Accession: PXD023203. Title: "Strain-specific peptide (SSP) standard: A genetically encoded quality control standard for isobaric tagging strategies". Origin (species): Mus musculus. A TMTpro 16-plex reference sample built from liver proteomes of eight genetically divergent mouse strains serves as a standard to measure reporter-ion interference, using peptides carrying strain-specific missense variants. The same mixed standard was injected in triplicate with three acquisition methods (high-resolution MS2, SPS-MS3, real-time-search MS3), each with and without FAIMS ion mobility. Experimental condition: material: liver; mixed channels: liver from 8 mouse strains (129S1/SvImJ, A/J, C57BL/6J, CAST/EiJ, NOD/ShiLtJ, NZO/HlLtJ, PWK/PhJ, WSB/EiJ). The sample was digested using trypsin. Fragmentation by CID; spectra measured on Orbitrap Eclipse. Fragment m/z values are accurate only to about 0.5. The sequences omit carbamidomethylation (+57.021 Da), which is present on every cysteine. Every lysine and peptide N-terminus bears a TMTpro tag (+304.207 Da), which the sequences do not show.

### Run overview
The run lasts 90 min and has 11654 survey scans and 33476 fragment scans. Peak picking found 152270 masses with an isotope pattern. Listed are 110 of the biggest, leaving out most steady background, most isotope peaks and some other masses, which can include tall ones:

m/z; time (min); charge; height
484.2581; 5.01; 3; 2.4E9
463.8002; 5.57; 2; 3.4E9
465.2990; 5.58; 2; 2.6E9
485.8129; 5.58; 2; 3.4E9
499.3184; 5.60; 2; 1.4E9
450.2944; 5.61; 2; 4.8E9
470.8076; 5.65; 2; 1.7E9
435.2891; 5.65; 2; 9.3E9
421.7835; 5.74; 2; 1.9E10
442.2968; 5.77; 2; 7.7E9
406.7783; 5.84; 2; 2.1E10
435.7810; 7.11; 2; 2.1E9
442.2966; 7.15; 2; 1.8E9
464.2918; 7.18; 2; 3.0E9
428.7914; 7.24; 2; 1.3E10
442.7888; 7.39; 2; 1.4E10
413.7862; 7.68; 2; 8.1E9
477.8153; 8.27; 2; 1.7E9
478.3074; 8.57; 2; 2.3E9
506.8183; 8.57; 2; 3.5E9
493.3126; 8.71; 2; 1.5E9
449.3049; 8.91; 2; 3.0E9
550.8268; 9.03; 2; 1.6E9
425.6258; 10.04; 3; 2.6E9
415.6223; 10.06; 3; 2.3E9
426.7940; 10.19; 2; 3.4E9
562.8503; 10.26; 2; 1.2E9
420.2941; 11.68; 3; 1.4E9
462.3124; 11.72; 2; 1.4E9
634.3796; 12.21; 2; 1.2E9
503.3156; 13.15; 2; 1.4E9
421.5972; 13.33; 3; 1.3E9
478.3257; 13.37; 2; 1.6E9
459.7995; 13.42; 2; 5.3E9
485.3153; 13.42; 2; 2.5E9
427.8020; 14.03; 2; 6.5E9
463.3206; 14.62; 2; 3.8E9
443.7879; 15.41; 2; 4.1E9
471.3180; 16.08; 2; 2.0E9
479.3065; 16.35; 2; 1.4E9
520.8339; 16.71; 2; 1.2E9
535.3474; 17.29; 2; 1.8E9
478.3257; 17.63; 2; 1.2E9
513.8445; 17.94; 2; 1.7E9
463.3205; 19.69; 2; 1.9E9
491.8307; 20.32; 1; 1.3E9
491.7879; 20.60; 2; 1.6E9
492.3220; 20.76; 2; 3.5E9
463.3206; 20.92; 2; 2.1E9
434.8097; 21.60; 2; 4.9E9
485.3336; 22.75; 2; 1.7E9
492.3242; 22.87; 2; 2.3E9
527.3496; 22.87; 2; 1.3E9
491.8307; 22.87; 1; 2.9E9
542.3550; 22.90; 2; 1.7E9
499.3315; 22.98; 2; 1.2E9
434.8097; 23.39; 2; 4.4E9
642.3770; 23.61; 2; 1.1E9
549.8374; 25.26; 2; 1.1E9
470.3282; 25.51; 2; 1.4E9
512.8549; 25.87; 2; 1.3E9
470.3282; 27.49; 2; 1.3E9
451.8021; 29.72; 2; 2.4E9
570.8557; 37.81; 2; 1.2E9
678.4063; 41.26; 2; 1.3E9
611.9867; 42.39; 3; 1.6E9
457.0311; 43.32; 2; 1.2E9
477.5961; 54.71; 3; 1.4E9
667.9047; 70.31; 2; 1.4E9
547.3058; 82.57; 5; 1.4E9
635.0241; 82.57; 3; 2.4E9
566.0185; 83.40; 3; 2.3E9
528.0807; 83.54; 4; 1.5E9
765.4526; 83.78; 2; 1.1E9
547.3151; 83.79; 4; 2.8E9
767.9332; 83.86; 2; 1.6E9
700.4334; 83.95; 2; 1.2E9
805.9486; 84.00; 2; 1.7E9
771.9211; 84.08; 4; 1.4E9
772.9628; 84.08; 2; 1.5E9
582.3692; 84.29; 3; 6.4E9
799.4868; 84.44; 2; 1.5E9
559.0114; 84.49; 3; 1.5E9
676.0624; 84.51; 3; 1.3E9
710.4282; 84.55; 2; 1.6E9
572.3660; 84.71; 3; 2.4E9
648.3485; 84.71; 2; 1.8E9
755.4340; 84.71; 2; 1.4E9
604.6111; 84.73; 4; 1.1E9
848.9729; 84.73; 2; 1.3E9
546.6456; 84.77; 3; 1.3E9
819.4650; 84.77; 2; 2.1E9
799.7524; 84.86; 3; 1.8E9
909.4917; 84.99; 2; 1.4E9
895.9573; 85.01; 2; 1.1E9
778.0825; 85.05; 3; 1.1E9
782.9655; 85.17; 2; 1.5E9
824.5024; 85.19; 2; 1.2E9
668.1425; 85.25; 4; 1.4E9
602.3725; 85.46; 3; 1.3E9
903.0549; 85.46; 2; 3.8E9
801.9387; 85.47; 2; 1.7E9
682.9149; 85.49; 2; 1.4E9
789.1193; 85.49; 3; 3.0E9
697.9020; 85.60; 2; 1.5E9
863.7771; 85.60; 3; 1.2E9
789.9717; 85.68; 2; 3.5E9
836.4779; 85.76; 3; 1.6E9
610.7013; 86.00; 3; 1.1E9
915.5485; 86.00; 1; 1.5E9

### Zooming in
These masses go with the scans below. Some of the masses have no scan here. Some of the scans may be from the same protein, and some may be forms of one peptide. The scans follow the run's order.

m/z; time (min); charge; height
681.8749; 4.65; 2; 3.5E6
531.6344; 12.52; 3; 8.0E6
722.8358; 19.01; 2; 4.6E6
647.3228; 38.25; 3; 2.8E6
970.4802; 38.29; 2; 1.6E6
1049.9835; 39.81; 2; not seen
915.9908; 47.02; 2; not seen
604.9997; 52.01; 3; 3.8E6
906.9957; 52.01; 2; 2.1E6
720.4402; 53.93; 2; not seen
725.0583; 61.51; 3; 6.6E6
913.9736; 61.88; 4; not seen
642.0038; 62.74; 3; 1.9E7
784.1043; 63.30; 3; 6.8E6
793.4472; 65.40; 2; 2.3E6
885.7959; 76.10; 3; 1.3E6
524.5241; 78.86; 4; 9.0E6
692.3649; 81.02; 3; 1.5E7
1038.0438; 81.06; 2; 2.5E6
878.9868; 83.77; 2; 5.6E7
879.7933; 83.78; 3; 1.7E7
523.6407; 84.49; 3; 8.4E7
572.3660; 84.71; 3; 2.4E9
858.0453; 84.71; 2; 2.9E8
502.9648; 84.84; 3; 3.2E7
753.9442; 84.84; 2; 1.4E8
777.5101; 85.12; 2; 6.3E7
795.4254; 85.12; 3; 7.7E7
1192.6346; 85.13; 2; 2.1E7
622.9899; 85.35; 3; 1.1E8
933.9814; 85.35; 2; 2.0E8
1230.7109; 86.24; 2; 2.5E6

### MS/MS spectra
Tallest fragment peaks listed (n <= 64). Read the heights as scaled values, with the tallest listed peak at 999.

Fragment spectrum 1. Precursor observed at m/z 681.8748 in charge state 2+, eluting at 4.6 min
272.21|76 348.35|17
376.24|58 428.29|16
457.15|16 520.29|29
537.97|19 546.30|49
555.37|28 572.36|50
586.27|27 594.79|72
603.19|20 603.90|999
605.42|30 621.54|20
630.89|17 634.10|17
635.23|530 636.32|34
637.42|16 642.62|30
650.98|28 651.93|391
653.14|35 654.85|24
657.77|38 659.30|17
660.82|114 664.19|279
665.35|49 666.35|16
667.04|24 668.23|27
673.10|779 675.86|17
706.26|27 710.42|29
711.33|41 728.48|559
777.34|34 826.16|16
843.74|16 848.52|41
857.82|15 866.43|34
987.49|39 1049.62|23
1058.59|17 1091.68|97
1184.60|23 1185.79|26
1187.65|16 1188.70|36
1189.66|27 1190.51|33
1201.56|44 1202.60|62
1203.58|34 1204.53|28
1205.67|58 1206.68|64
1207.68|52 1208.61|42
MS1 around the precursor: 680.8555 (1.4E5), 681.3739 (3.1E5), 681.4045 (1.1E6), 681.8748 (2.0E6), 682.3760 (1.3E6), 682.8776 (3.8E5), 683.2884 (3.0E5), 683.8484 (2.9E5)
Interpretation: AGSDAAASRPR (confidence 99%)
From: Large ribosomal subunit protein eL6 (Rpl6, P47911)
Assigned peaks:
272.21 y2
428.29 y3
728.48 y7
987.49 y10
376.24 b1
520.29 b3
635.23 b4
777.34 b6
848.52 b7
1091.68 b9
1188.70 b10
710.42 y7-18
348.35 a1
673.10 p-18^2
636.32 b4 iso1
1189.66 b10 iso1

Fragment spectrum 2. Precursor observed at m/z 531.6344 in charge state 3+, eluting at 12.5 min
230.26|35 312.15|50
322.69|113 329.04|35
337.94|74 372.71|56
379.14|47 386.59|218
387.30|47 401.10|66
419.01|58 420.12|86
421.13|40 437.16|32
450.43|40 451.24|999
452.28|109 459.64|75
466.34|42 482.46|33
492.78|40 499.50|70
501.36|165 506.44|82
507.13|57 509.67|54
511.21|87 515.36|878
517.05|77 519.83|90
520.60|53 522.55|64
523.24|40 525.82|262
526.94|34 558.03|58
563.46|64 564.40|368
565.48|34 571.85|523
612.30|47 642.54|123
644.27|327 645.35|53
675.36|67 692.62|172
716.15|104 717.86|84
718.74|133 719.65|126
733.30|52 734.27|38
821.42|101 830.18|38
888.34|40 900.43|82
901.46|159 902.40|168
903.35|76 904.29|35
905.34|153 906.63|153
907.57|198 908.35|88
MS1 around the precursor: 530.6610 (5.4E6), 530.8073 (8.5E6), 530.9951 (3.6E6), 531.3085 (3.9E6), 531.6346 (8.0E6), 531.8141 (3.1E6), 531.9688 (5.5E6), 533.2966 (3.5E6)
Interpretation: SHDQEQLK (confidence 98%)
From: Acyl-coenzyme A synthetase ACSM3, mitochondrial (Acsm3, Q3UNX5)
Assigned peaks:
564.40 y2
692.62 y3
821.42 y4
644.27 b3
322.69 b3^2
386.59 b4^2
901.46 b5
515.36 b6^2
571.85 b7^2
511.21 b2-18
506.44 b6-18^2
501.36 a2
451.24 y1 or b5^2
525.82 p-18^3
565.48 y2 iso1
645.35 b3 iso1

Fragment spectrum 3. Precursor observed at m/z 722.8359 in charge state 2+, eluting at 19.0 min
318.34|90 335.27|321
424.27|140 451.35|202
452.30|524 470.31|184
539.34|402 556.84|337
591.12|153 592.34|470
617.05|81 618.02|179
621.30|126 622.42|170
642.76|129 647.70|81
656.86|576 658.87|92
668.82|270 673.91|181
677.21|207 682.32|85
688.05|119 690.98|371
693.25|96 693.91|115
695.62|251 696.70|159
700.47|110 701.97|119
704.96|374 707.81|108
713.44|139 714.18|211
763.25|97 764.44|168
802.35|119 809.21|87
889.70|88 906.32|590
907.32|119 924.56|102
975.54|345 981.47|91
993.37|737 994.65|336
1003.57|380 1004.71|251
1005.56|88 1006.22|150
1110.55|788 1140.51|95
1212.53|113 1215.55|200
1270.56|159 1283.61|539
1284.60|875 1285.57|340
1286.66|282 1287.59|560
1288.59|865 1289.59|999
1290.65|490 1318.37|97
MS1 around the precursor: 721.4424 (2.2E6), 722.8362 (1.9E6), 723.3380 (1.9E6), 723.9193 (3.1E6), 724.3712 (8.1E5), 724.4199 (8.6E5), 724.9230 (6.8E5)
Interpretation: FSPQCGECR (confidence 99%)
From: Alcohol dehydrogenase 1 (Adh1, P00329)
Assigned peaks:
335.27 y2
809.21 y6
906.32 y7
993.37 y8
452.30 b1
539.34 b2
764.44 b4
924.56 b5
981.47 b6
1110.55 b7
1270.56 b8
424.27 a1
907.32 y7 iso1

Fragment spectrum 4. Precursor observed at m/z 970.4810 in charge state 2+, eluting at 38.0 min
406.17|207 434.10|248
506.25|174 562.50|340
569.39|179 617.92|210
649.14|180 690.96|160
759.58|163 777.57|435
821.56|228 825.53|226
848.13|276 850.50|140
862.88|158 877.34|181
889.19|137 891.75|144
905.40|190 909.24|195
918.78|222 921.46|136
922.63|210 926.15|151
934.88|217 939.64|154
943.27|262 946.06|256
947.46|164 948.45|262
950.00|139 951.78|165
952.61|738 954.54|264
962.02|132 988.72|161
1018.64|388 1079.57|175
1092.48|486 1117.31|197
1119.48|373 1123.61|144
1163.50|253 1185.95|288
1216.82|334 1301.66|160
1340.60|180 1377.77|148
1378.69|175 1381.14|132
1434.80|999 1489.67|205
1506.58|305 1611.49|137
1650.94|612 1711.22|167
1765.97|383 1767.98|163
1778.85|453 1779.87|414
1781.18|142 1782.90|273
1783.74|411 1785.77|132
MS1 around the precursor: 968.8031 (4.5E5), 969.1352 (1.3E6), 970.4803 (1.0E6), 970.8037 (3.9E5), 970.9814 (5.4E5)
Interpretation: EQSQAGLTSLDTDDR (confidence 99%)
From: 2-oxo-4-hydroxy-4-carboxy-5-ureidoimidazoline decarboxylase (Urad, Q283N4)
Assigned peaks:
506.25 y4
821.56 y7
922.63 y8
1092.48 y10
1163.50 y11
1378.69 y13
1506.58 y14
434.10 b1
562.50 b2
777.57 b4
1018.64 b7
1119.48 b8
1434.80 b11
1650.94 b13
1765.97 b14
1489.67 y14-17
759.58 b4-18
1301.66 b10-18
406.17 a1
905.40 b6 or y8-17

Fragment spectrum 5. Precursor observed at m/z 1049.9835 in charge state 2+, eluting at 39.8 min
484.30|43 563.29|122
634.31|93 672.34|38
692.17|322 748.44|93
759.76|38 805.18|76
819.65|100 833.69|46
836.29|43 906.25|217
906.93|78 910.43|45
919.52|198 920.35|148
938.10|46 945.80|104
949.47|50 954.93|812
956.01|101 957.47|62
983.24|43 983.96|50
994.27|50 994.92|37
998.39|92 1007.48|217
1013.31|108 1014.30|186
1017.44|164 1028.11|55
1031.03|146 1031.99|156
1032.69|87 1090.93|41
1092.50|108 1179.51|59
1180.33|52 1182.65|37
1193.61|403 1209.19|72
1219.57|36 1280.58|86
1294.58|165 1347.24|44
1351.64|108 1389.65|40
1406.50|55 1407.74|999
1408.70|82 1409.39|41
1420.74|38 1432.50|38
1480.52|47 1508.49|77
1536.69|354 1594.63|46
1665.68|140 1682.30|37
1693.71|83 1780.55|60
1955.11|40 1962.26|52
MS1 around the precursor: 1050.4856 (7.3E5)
Interpretation: TVENATSGETLEEN(deam)GAGD (confidence 98%)
From: Proliferation-associated protein 2G4 (Pa2g4, P50580)
Assigned peaks:
563.29 y6
692.17 y7
805.18 y8
906.25 y9
1092.50 y11
1179.51 y12
1280.58 y13
1351.64 y14
1594.63 y16
1693.71 y17
634.31 b3
748.44 b4
819.65 b5
1007.48 b7
1193.61 b9
1294.58 b10
1407.74 b11
1536.69 b12
1665.68 b13
1017.44 y10-18
1389.65 b11-18
1180.33 y12 iso1
1408.70 b11 iso1

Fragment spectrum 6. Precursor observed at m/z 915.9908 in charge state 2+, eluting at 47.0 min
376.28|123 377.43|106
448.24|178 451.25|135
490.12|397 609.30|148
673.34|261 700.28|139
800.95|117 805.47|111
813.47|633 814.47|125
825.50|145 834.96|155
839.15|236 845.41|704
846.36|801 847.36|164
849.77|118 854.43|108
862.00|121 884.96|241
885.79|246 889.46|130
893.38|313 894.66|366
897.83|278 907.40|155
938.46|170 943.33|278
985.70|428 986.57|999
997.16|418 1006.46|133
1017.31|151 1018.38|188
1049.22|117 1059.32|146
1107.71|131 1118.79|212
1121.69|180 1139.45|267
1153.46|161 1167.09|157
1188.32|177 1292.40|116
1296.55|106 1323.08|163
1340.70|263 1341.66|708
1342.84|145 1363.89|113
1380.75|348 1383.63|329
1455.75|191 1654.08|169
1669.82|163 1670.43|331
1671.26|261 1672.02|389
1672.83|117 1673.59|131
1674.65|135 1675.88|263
Interpretation: YLQ(deam)DNPASGEK (confidence 35%); other (confidence 65%)
From: Lanosterol 14-alpha demethylase (Cyp51a1, Q8K0C4), if the peptide is right
Assigned peaks:
451.25 y1
1006.46 y7
1121.69 y8
1363.89 y10
825.50 b4
1107.71 b7
1380.75 b10
1018.38 b6-18

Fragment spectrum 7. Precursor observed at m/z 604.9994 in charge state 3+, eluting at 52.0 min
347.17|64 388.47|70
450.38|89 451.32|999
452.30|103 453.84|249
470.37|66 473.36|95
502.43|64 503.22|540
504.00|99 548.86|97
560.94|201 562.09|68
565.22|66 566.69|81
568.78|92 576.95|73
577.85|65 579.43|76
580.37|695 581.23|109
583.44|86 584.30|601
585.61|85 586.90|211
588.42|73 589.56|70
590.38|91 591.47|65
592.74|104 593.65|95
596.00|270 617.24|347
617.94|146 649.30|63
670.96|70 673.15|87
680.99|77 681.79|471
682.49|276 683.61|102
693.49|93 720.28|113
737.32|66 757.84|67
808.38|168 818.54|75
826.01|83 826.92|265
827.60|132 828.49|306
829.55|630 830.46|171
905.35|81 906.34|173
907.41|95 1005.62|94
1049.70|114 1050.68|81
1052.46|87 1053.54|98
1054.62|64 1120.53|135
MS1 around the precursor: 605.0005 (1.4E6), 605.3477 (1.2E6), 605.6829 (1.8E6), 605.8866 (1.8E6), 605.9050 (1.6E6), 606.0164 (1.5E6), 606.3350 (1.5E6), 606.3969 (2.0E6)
Interpretation: TNEAGEVDLEK (confidence 99%)
From: Acyl-coenzyme A amino acid N-acyltransferase 1 (Acnat1, A2AKK5) (or a close relative)
Assigned peaks:
451.32 y1
580.37 y2
693.49 y3
347.17 y3^2
808.38 y4
649.30 b3
720.28 b4
906.34 b6
453.84 b6^2
1005.62 b7
503.22 b7^2
1120.53 b8
560.94 b8^2
617.24 b9^2
681.79 b10^2
452.30 y1 iso1
581.23 y2 iso1

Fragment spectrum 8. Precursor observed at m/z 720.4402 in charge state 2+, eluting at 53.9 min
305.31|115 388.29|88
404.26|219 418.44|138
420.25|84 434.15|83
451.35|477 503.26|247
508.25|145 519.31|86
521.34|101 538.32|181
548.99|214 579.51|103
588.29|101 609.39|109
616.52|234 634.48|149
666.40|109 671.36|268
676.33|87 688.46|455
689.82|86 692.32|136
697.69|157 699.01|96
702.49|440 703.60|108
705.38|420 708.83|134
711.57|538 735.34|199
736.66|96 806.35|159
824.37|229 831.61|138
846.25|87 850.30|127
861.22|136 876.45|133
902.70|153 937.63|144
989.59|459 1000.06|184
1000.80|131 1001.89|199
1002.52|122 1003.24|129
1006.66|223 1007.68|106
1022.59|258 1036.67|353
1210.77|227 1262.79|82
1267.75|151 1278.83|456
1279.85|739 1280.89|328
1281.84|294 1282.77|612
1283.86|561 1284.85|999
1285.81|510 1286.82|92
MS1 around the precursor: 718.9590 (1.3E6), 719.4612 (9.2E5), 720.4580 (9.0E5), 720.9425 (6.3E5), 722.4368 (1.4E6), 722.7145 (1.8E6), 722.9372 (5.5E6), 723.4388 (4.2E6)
Interpretation: ESINLQK (confidence 45%); ESLNIAGK (confidence 35%); ITADGNLK (confidence 10%)
More than one peptide fits the precursor and some of the fragments.
Assigned peaks for the first candidate:
451.35 y1
579.51 y2
692.32 y3
806.35 y4
1006.66 y6
434.15 b1
521.34 b2
634.48 b3
989.59 b6
503.26 b2-18
616.52 b3-18
711.57 p-18^2
1007.68 y6 iso1

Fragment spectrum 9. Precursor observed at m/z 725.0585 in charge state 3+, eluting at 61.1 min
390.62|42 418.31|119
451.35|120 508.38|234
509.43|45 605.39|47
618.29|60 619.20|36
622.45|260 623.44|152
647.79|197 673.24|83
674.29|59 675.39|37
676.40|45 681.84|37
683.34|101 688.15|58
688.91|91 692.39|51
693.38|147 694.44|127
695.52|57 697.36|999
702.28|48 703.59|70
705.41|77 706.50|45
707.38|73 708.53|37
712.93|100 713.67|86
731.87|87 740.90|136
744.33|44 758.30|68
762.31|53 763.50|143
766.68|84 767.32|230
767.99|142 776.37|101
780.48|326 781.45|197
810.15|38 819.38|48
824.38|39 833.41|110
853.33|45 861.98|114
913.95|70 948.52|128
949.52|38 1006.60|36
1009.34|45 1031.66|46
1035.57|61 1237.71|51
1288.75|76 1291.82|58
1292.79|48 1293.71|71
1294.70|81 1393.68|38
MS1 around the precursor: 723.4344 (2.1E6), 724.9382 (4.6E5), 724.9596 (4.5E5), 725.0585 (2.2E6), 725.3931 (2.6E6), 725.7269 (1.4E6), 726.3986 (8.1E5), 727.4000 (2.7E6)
Interpretation: ISLSNESSN(deam)GVSANGK (confidence 95%)
From: Glycogen phosphorylase, liver form (Pygl, Q9ET01)
Assigned peaks:
451.35 y1
508.38 y2
622.45 y3
693.38 y4
780.48 y5
418.31 b1
618.29 b3
705.41 b4
819.38 b5
948.52 b6
1035.57 b7
1237.71 b9
1294.70 b10
647.79 b10^2
1393.68 b11
697.36 b11^2
740.90 b12^2
776.37 b13^2
833.41 b14^2
861.98 b15^2
605.39 y3-17
676.40 y4-17
763.50 y5-17
731.87 b12-18^2
767.32 b13-18^2
509.43 y2 iso1
706.50 b4 iso1
781.45 y5 iso1
949.52 b6 iso1

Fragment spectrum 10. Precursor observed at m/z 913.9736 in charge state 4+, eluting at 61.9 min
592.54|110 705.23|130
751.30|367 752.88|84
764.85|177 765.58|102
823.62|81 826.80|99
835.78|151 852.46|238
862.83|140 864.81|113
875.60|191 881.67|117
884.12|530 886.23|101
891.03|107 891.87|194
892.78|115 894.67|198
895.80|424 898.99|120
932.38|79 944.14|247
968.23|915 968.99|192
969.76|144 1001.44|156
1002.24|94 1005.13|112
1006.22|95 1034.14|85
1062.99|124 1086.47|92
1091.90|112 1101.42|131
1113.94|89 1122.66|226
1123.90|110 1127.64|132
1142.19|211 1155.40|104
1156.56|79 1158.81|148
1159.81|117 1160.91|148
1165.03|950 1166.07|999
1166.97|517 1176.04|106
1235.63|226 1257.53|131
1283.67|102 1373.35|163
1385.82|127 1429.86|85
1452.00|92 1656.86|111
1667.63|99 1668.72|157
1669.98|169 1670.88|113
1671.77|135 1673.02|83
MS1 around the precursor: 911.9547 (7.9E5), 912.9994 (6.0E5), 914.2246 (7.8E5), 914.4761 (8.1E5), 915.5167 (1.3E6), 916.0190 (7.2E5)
Interpretation: ESDDKPEIEDVGSDEEEEEKK (confidence 99%)
From: Heat shock protein HSP 90-alpha (Hsp90aa1, P07901)
Assigned peaks:
884.12 y2
1142.19 y4
1452.00 y17^2
826.80 b9^2
1166.07 b5-18
1166.97 b5-18 iso1

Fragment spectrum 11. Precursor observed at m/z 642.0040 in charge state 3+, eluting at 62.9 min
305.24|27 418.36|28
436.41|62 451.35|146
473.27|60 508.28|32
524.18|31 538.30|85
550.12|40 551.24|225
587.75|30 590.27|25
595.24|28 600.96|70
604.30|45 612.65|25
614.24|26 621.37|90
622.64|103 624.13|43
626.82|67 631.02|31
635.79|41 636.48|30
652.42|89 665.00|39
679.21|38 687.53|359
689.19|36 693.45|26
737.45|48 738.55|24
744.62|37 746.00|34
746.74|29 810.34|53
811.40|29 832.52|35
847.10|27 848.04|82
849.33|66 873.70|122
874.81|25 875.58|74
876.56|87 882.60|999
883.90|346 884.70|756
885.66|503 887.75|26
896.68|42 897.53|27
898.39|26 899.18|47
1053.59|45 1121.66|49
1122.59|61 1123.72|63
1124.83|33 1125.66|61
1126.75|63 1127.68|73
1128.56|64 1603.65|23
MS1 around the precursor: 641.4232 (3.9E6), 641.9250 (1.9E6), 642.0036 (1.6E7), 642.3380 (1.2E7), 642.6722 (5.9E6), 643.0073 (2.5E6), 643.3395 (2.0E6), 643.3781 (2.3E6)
Interpretation: MDSTANEVEAVK with a sodium ion in place of a proton (+21.982 Da) (unlocalised) (confidence 90%)
From: Protein disulfide-isomerase (P4hb, P09103)
Assigned peaks:
451.35 y1
621.37 y3
687.53 y10^2
436.41 b1
551.24 b2
810.34 b5
538.30 b7^2
587.75 b8^2
652.42 b9^2
737.45 b11^2
832.52 y5-17
811.40 b5 iso1

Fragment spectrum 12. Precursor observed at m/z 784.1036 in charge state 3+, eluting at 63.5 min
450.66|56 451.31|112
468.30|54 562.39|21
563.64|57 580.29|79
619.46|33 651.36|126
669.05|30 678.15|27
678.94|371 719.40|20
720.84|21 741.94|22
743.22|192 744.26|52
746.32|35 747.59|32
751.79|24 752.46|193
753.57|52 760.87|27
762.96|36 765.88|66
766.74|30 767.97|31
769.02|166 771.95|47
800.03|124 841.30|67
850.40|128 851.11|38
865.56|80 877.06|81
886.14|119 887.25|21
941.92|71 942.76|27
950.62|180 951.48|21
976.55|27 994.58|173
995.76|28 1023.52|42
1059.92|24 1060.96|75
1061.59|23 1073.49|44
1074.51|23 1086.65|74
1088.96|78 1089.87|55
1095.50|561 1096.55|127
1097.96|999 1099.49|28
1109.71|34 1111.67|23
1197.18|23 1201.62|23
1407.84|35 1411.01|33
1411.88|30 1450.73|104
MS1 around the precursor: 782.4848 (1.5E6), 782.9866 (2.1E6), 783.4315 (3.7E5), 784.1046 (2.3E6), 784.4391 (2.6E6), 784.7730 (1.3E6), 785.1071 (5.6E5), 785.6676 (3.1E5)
Interpretation: YKPES(fo)DELTAEK (confidence 85%); other (confidence 15%)
From: Protein disulfide-isomerase (P4hb, P09103)
Assigned peaks:
451.31 y1
580.29 y2
651.36 y3
752.46 y4
865.56 y5
994.58 y6
1450.73 y10
468.30 b1
678.94 b6^2
743.22 b7^2
800.03 b8^2
850.40 b9^2
886.14 b10^2
950.62 b11^2
562.39 y2-18
976.55 y6-18
877.06 b10-18^2
753.57 y4 iso1
995.76 y6 iso1

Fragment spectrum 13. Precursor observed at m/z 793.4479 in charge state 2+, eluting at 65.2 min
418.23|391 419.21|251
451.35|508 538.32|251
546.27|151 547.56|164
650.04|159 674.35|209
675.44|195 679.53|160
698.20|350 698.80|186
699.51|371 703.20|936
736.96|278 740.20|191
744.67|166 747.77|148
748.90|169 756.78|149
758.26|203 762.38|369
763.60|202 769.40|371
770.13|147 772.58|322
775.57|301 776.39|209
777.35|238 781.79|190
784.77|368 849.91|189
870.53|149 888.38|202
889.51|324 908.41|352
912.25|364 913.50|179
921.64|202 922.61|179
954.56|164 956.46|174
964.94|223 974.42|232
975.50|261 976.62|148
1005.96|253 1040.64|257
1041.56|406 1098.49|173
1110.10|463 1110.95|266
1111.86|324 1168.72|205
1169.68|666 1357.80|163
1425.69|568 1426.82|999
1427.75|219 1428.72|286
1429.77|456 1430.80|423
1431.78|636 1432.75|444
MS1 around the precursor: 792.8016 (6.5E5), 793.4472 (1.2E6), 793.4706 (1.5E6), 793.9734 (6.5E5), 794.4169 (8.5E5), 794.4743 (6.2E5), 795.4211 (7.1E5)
Interpretation: not identified

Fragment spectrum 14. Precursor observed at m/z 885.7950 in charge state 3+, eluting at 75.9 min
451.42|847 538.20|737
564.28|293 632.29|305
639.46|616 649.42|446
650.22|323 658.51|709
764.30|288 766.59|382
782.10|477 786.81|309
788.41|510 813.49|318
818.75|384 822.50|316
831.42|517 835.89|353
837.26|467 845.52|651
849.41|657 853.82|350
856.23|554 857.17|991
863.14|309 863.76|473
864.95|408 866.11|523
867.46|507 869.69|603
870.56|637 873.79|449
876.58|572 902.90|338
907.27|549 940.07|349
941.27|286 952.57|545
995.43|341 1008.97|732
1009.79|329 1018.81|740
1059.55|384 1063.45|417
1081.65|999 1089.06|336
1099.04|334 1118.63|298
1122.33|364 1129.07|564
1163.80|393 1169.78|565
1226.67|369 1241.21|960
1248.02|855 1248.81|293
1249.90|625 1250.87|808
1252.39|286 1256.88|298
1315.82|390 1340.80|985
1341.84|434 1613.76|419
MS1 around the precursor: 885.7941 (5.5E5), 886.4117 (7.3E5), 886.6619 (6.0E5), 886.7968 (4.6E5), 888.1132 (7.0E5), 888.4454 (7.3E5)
Interpretation: DLMENVYGNPHSQNITSK (confidence 99%)
From: Molybdenum cofactor sulfurase (Mocos, Q14CH1)
Assigned peaks:
451.42 y1
538.20 y2
639.46 y3
1081.65 y7
1315.82 y9
658.51 y9^2
1118.63 y17^2
1169.78 b7
1226.67 b8
1340.80 b9
831.42 b12^2
952.57 b14^2
1008.97 b15^2
1059.55 b16^2
1341.84 b9 iso1

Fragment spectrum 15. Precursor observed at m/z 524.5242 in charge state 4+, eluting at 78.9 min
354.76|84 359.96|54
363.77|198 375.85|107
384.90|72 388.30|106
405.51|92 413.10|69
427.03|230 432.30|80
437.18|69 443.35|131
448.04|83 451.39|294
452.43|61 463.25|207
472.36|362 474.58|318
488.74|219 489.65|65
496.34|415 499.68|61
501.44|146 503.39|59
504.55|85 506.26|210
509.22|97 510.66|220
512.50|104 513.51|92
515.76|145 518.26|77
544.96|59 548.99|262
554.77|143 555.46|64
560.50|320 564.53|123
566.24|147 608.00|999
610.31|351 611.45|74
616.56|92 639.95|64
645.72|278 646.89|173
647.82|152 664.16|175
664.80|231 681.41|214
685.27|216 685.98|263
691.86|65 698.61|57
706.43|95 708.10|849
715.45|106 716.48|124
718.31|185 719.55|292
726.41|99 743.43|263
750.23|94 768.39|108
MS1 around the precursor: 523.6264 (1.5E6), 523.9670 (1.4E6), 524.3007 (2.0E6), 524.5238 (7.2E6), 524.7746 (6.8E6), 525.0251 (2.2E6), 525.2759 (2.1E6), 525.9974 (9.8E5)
Interpretation: GTFASLSELHCDK plus a sodium ion in place of a proton (+21.982 Da), site not determined (confidence 90%)
From: Hemoglobin subunit beta-1 (Hbb-b1, P02088) (or a close relative)
Assigned peaks:
451.39 y1
566.24 y2
726.41 y3
564.53 y6^2
608.00 y7^2
708.10 y9^2
472.36 y9^3
743.43 y10^2
496.34 y10^3
463.25 b2
610.31 b3
681.41 b4
768.39 b5
560.50 b8^2
452.43 y1 iso1
611.45 b3 iso1

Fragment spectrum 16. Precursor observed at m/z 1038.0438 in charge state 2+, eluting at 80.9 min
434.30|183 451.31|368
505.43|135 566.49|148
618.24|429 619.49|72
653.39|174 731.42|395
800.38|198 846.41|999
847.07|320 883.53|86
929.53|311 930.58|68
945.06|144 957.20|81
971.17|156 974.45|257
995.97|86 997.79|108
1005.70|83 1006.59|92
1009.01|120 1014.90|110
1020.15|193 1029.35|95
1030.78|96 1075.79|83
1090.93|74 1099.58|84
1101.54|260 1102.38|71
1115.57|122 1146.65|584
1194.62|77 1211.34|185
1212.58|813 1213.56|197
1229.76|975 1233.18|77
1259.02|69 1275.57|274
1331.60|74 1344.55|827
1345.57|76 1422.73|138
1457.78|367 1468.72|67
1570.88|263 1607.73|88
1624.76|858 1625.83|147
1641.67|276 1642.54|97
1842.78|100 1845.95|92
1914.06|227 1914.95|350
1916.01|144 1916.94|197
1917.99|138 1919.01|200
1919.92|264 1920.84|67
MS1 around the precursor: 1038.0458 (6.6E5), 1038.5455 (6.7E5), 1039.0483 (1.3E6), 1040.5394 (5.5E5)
Interpretation: EALIDQGDEFSDK (confidence 99%)
From: Cytochrome P450 2C70 (Cyp2c70, Q91W64)
Assigned peaks:
451.31 y1
566.49 y2
653.39 y3
800.38 y4
929.53 y5
1101.54 y7
1229.76 y8
1344.55 y9
1457.78 y10
1570.88 y11
1641.67 y12
434.30 b1
505.43 b2
618.24 b3
731.42 b4
846.41 b5
974.45 b6
1146.65 b8
1275.57 b9
1422.73 b10
1624.76 b12
1212.58 y8-17
1607.73 b12-17
1029.35 p-18^2
930.58 y5 iso1
1102.38 y7 iso1
1213.56 y8-17 iso1
1345.57 y9 iso1
1625.83 b12 iso1
1642.54 y12 iso1

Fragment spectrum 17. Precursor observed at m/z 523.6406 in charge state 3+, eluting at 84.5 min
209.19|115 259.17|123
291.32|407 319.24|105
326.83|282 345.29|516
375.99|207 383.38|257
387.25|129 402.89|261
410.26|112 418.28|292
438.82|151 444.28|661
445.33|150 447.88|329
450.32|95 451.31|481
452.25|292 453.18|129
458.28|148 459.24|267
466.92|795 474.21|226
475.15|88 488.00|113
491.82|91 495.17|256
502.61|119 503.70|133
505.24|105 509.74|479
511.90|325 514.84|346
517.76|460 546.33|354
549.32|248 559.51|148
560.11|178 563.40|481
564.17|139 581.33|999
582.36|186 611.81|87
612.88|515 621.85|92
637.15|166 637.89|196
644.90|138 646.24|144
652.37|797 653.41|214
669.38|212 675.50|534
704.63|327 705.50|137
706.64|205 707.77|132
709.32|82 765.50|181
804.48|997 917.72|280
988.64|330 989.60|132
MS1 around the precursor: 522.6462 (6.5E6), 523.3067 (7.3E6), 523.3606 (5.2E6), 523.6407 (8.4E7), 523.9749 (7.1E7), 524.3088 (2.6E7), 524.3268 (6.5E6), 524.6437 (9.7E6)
Interpretation: IQEEIAHVIGR (confidence 99%)
From: Cytochrome P450 2C70 (Cyp2c70, Q91W64)
Assigned peaks:
345.29 y3
444.28 y4
581.33 y5
291.32 y5^2
652.37 y6
326.83 y6^2
765.50 y7
383.38 y7^2
447.88 y8^2
418.28 b1
546.33 b2
675.50 b3
804.48 b4
459.24 b5^2
988.64 b6
563.40 b7^2
612.88 b8^2
669.38 b9^2
450.32 b5-18^2
517.76 p-18^3
445.33 y4 iso1
582.36 y5 iso1
653.41 y6 iso1
989.60 b6 iso1

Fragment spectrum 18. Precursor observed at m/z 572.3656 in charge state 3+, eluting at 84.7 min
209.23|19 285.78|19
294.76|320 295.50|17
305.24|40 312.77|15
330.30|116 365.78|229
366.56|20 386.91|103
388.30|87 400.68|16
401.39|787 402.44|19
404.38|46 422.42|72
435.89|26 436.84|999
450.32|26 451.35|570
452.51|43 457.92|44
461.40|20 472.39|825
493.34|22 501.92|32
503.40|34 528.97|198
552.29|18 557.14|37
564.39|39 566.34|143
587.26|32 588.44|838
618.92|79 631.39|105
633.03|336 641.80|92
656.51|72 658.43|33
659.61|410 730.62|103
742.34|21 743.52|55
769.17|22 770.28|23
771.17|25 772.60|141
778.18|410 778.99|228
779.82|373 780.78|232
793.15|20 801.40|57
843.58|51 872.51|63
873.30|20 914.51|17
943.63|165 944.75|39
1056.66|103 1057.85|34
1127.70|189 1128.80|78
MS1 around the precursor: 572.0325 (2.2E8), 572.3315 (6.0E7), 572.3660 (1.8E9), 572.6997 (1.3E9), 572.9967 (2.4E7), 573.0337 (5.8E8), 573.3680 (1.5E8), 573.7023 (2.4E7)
Interpretation: VVAGVAAALAHK (confidence 99%)
From: a variant or close relative of Hemoglobin subunit beta-1 (Hbb-b1, P02088)
Assigned peaks:
451.35 y1
588.44 y2
294.76 y2^2
659.61 y3
330.30 y3^2
772.60 y4
386.91 y4^2
843.58 y5
422.42 y5^2
914.51 y6
457.92 y6^2
493.34 y7^2
656.51 y11^2
404.38 b1
503.40 b2
631.39 b4
730.62 b5
365.78 b5^2
801.40 b6
401.39 b6^2
872.51 b7
436.84 b7^2
943.63 b8
472.39 b8^2
1056.66 b9
528.97 b9^2
1127.70 b10
564.39 b10^2
633.03 b11^2
566.34 p-18^3
452.51 y1 iso1
944.75 b8 iso1
1057.85 b9 iso1
1128.80 b10 iso1

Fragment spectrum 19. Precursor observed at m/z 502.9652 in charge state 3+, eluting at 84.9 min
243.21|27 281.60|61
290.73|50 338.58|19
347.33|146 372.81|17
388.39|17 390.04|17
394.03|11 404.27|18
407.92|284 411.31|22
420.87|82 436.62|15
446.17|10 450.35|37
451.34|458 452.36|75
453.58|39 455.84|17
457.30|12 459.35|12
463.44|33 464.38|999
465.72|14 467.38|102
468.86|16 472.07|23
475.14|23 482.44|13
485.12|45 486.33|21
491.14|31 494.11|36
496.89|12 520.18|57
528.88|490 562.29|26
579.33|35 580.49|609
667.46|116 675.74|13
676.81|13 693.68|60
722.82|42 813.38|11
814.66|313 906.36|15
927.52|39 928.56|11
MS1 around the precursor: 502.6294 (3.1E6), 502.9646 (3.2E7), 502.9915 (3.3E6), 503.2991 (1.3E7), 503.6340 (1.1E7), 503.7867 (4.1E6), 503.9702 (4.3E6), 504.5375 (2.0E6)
Interpretation: FSQFLEK (confidence 99%)
From: Glycogen phosphorylase, liver form (Pygl, Q9ET01)
Assigned peaks:
451.34 y1
580.49 y2
290.73 y2^2
693.68 y3
347.33 y3^2
420.87 y4^2
485.12 y5^2
667.46 b3
814.66 b4
407.92 b4^2
927.52 b5
464.38 b5^2
928.56 b5 iso1

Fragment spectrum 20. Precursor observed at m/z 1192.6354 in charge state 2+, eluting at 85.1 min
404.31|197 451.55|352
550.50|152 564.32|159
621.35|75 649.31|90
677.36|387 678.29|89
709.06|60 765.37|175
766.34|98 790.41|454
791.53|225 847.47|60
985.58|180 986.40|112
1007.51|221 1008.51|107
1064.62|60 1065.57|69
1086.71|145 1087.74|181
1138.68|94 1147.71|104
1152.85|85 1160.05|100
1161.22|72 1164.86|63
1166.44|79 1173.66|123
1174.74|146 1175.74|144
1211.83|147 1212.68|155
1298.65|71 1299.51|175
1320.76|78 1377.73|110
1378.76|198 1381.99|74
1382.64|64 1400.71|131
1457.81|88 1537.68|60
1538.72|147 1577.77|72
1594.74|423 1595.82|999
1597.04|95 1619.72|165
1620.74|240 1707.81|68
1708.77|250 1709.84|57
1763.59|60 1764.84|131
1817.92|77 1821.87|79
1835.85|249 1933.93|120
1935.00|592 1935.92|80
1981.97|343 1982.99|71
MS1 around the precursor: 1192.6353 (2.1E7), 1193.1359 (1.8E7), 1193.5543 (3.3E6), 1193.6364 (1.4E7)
Interpretation: VCLIGCGFSTGYGSAVK (confidence 99%)
From: Alcohol dehydrogenase 1 (Adh1, P00329)
Assigned peaks:
451.55 y1
550.50 y2
621.35 y3
765.37 y5
985.58 y7
1086.71 y8
1173.66 y9
1320.76 y10
1377.73 y11
1537.68 y12
1594.74 y13
1707.81 y14
404.31 b1
564.32 b2
677.36 b3
790.41 b4
847.47 b5
1007.51 b6
1064.62 b7
1298.65 b9
1619.72 b12
1933.93 b16
1577.77 y13-17
1382.64 b10-17
1817.92 b15-17
649.31 a3
678.29 b3 iso1
766.34 y5 iso1
791.53 b4 iso1
986.40 y7 iso1
1008.51 b6 iso1

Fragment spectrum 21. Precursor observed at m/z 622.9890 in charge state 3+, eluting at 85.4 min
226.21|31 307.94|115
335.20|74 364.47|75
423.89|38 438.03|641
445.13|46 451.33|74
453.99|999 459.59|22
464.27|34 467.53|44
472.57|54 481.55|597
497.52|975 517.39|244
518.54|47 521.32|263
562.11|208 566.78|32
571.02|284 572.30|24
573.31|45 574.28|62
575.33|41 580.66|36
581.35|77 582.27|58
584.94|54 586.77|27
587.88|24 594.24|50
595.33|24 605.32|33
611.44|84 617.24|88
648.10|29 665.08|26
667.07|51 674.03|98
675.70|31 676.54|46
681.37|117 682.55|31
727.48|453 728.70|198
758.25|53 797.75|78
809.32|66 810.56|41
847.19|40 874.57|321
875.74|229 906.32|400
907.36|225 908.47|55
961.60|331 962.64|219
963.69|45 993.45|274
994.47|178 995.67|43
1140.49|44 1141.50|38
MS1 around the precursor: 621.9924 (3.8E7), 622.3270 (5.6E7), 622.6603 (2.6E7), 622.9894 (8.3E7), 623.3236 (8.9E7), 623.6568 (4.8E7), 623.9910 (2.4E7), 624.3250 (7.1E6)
Relative to scan 3, this peptide measures about 422.29 Da heavier. Shared peaks include scan 3's y2, y6, y7 and y8. Moved by the same mass: scan 3's b1 to 874.57 (b5 here), b2 to 961.60 (b6 here).
Interpretation: VIPLFSPQCGECR (confidence 99%)
From: Alcohol dehydrogenase 1 (Adh1, P00329)
Assigned peaks:
335.20 y2
464.27 y3
521.32 y4
681.37 y5
809.32 y6
906.32 y7
453.99 y7^2
993.45 y8
497.52 y8^2
1140.49 y9
571.02 y9^2
517.39 b2
307.94 b3^2
727.48 b4
874.57 b5
438.03 b5^2
961.60 b6
481.55 b6^2
674.03 b9^2
617.24 p-18^3
518.54 b2 iso1
682.55 y5 iso1
875.74 b5 iso1
907.36 y7 iso1
962.64 b6 iso1
994.47 y8 iso1
1141.50 y9 iso1

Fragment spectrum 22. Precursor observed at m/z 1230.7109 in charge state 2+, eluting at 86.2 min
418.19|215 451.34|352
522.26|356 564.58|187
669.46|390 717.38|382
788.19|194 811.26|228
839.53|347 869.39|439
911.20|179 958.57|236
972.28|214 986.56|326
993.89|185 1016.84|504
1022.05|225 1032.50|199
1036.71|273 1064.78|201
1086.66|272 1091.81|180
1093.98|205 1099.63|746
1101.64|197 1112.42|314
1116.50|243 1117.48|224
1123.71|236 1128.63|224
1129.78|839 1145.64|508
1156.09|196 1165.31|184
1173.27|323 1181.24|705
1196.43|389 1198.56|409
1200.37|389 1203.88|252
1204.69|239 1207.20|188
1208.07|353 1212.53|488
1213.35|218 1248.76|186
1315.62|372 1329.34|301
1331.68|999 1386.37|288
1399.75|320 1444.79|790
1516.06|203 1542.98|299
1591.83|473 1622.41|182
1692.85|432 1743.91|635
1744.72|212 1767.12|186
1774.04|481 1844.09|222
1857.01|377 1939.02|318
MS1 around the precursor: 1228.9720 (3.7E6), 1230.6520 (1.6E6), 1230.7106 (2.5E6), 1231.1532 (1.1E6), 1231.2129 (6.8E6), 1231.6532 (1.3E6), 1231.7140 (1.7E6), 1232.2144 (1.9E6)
Interpretation: IWISNGGLADIFTVFAK (confidence 99%)
From: Very long-chain specific acyl-CoA dehydrogenase, mitochondrial (Acadvl, P50544)
Assigned peaks:
451.34 y1
522.26 y2
669.46 y3
869.39 y5
1129.78 y7
1315.62 y9
1542.98 y12
1743.91 y14
1857.01 y15
1022.05 y16^2
418.19 b1
717.38 b3
1032.50 b7
1145.64 b8
1331.68 b10
1444.79 b11
1591.83 b12
1692.85 b13
1939.02 b15
958.57 b6-17
1128.63 b8-17
1744.72 y14 iso1

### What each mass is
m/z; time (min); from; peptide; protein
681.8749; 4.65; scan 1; AGSDAAASRPR; Rpl6
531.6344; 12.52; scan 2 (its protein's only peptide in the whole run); SHDQEQLK; Acsm3 (rests on one peptide)
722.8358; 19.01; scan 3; FSPQCGECR; Adh1
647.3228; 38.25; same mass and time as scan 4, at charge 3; EQSQAGLTSLDTDDR; Urad
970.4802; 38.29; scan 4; EQSQAGLTSLDTDDR; Urad
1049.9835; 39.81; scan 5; TVENATSGETLEEN(deam)GAGD; Pa2g4
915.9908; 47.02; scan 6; YLQ(deam)DNPASGEK (only a guess); Cyp51a1, if the peptide is right
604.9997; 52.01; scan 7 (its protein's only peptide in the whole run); TNEAGEVDLEK; Acnat1 (or a close relative) (rests on one peptide)
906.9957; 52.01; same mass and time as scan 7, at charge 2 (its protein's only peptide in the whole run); TNEAGEVDLEK; Acnat1 (or a close relative) (rests on one peptide)
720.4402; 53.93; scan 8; ESINLQK (only a guess); -
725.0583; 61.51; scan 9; ISLSNESSN(deam)GVSANGK; Pygl
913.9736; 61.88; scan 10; ESDDKPEIEDVGSDEEEEEKK; Hsp90aa1
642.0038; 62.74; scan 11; MDSTANEVEAVK + a sodium ion in place of a proton (+21.982 Da) (site open); P4hb
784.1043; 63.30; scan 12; YKPES(fo)DELTAEK; P4hb
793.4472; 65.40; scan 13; unassigned; -
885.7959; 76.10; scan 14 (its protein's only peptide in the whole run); DLMENVYGNPHSQNITSK; Mocos (rests on one peptide)
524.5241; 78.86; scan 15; GTFASLSELHCDK, carrying a sodium ion in place of a proton (+21.982 Da) at an undetermined site; Hbb-b1 (or a close relative)
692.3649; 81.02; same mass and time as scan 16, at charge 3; EALIDQGDEFSDK; Cyp2c70
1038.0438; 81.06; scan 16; EALIDQGDEFSDK; Cyp2c70
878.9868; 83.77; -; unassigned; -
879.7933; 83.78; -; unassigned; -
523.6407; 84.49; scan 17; IQEEIAHVIGR; Cyp2c70
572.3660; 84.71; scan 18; VVAGVAAALAHK; a variant or close relative of Hbb-b1
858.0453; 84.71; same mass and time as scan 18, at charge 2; VVAGVAAALAHK; a variant or close relative of Hbb-b1
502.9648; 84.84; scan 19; FSQFLEK; Pygl
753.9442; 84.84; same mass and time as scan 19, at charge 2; FSQFLEK; Pygl
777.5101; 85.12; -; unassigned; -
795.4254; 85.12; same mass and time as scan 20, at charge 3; VCLIGCGFSTGYGSAVK; Adh1
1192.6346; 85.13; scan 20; VCLIGCGFSTGYGSAVK; Adh1
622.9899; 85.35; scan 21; VIPLFSPQCGECR; Adh1
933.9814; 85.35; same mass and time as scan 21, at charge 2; VIPLFSPQCGECR; Adh1
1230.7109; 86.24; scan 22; IWISNGGLADIFTVFAK; Acadvl

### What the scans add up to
- Scans 3, 20 and 21: 3 peptides of Alcohol dehydrogenase 1 (Adh1, P00329). These scans cover residues 90-102 and 170-186 of its 375 residues.
- Scans 9 and 19: 2 peptides of Glycogen phosphorylase, liver form (Pygl, Q9ET01). These scans cover residues 546-552 and 835-850 of its 850 residues.
- Scans 11 and 12: 2 peptides of Protein disulfide-isomerase (P4hb, P09103). These scans cover residues 329-340 and 427-438 of its 509 residues.
- Scans 15 and 18: 2 peptides of Hemoglobin subunit beta-1 (Hbb-b1, P02088) or of its close relatives.
- Scans 16 and 17: 2 peptides of Cytochrome P450 2C70 (Cyp2c70, Q91W64). These scans cover residues 85-97 and 322-332 of its 489 residues.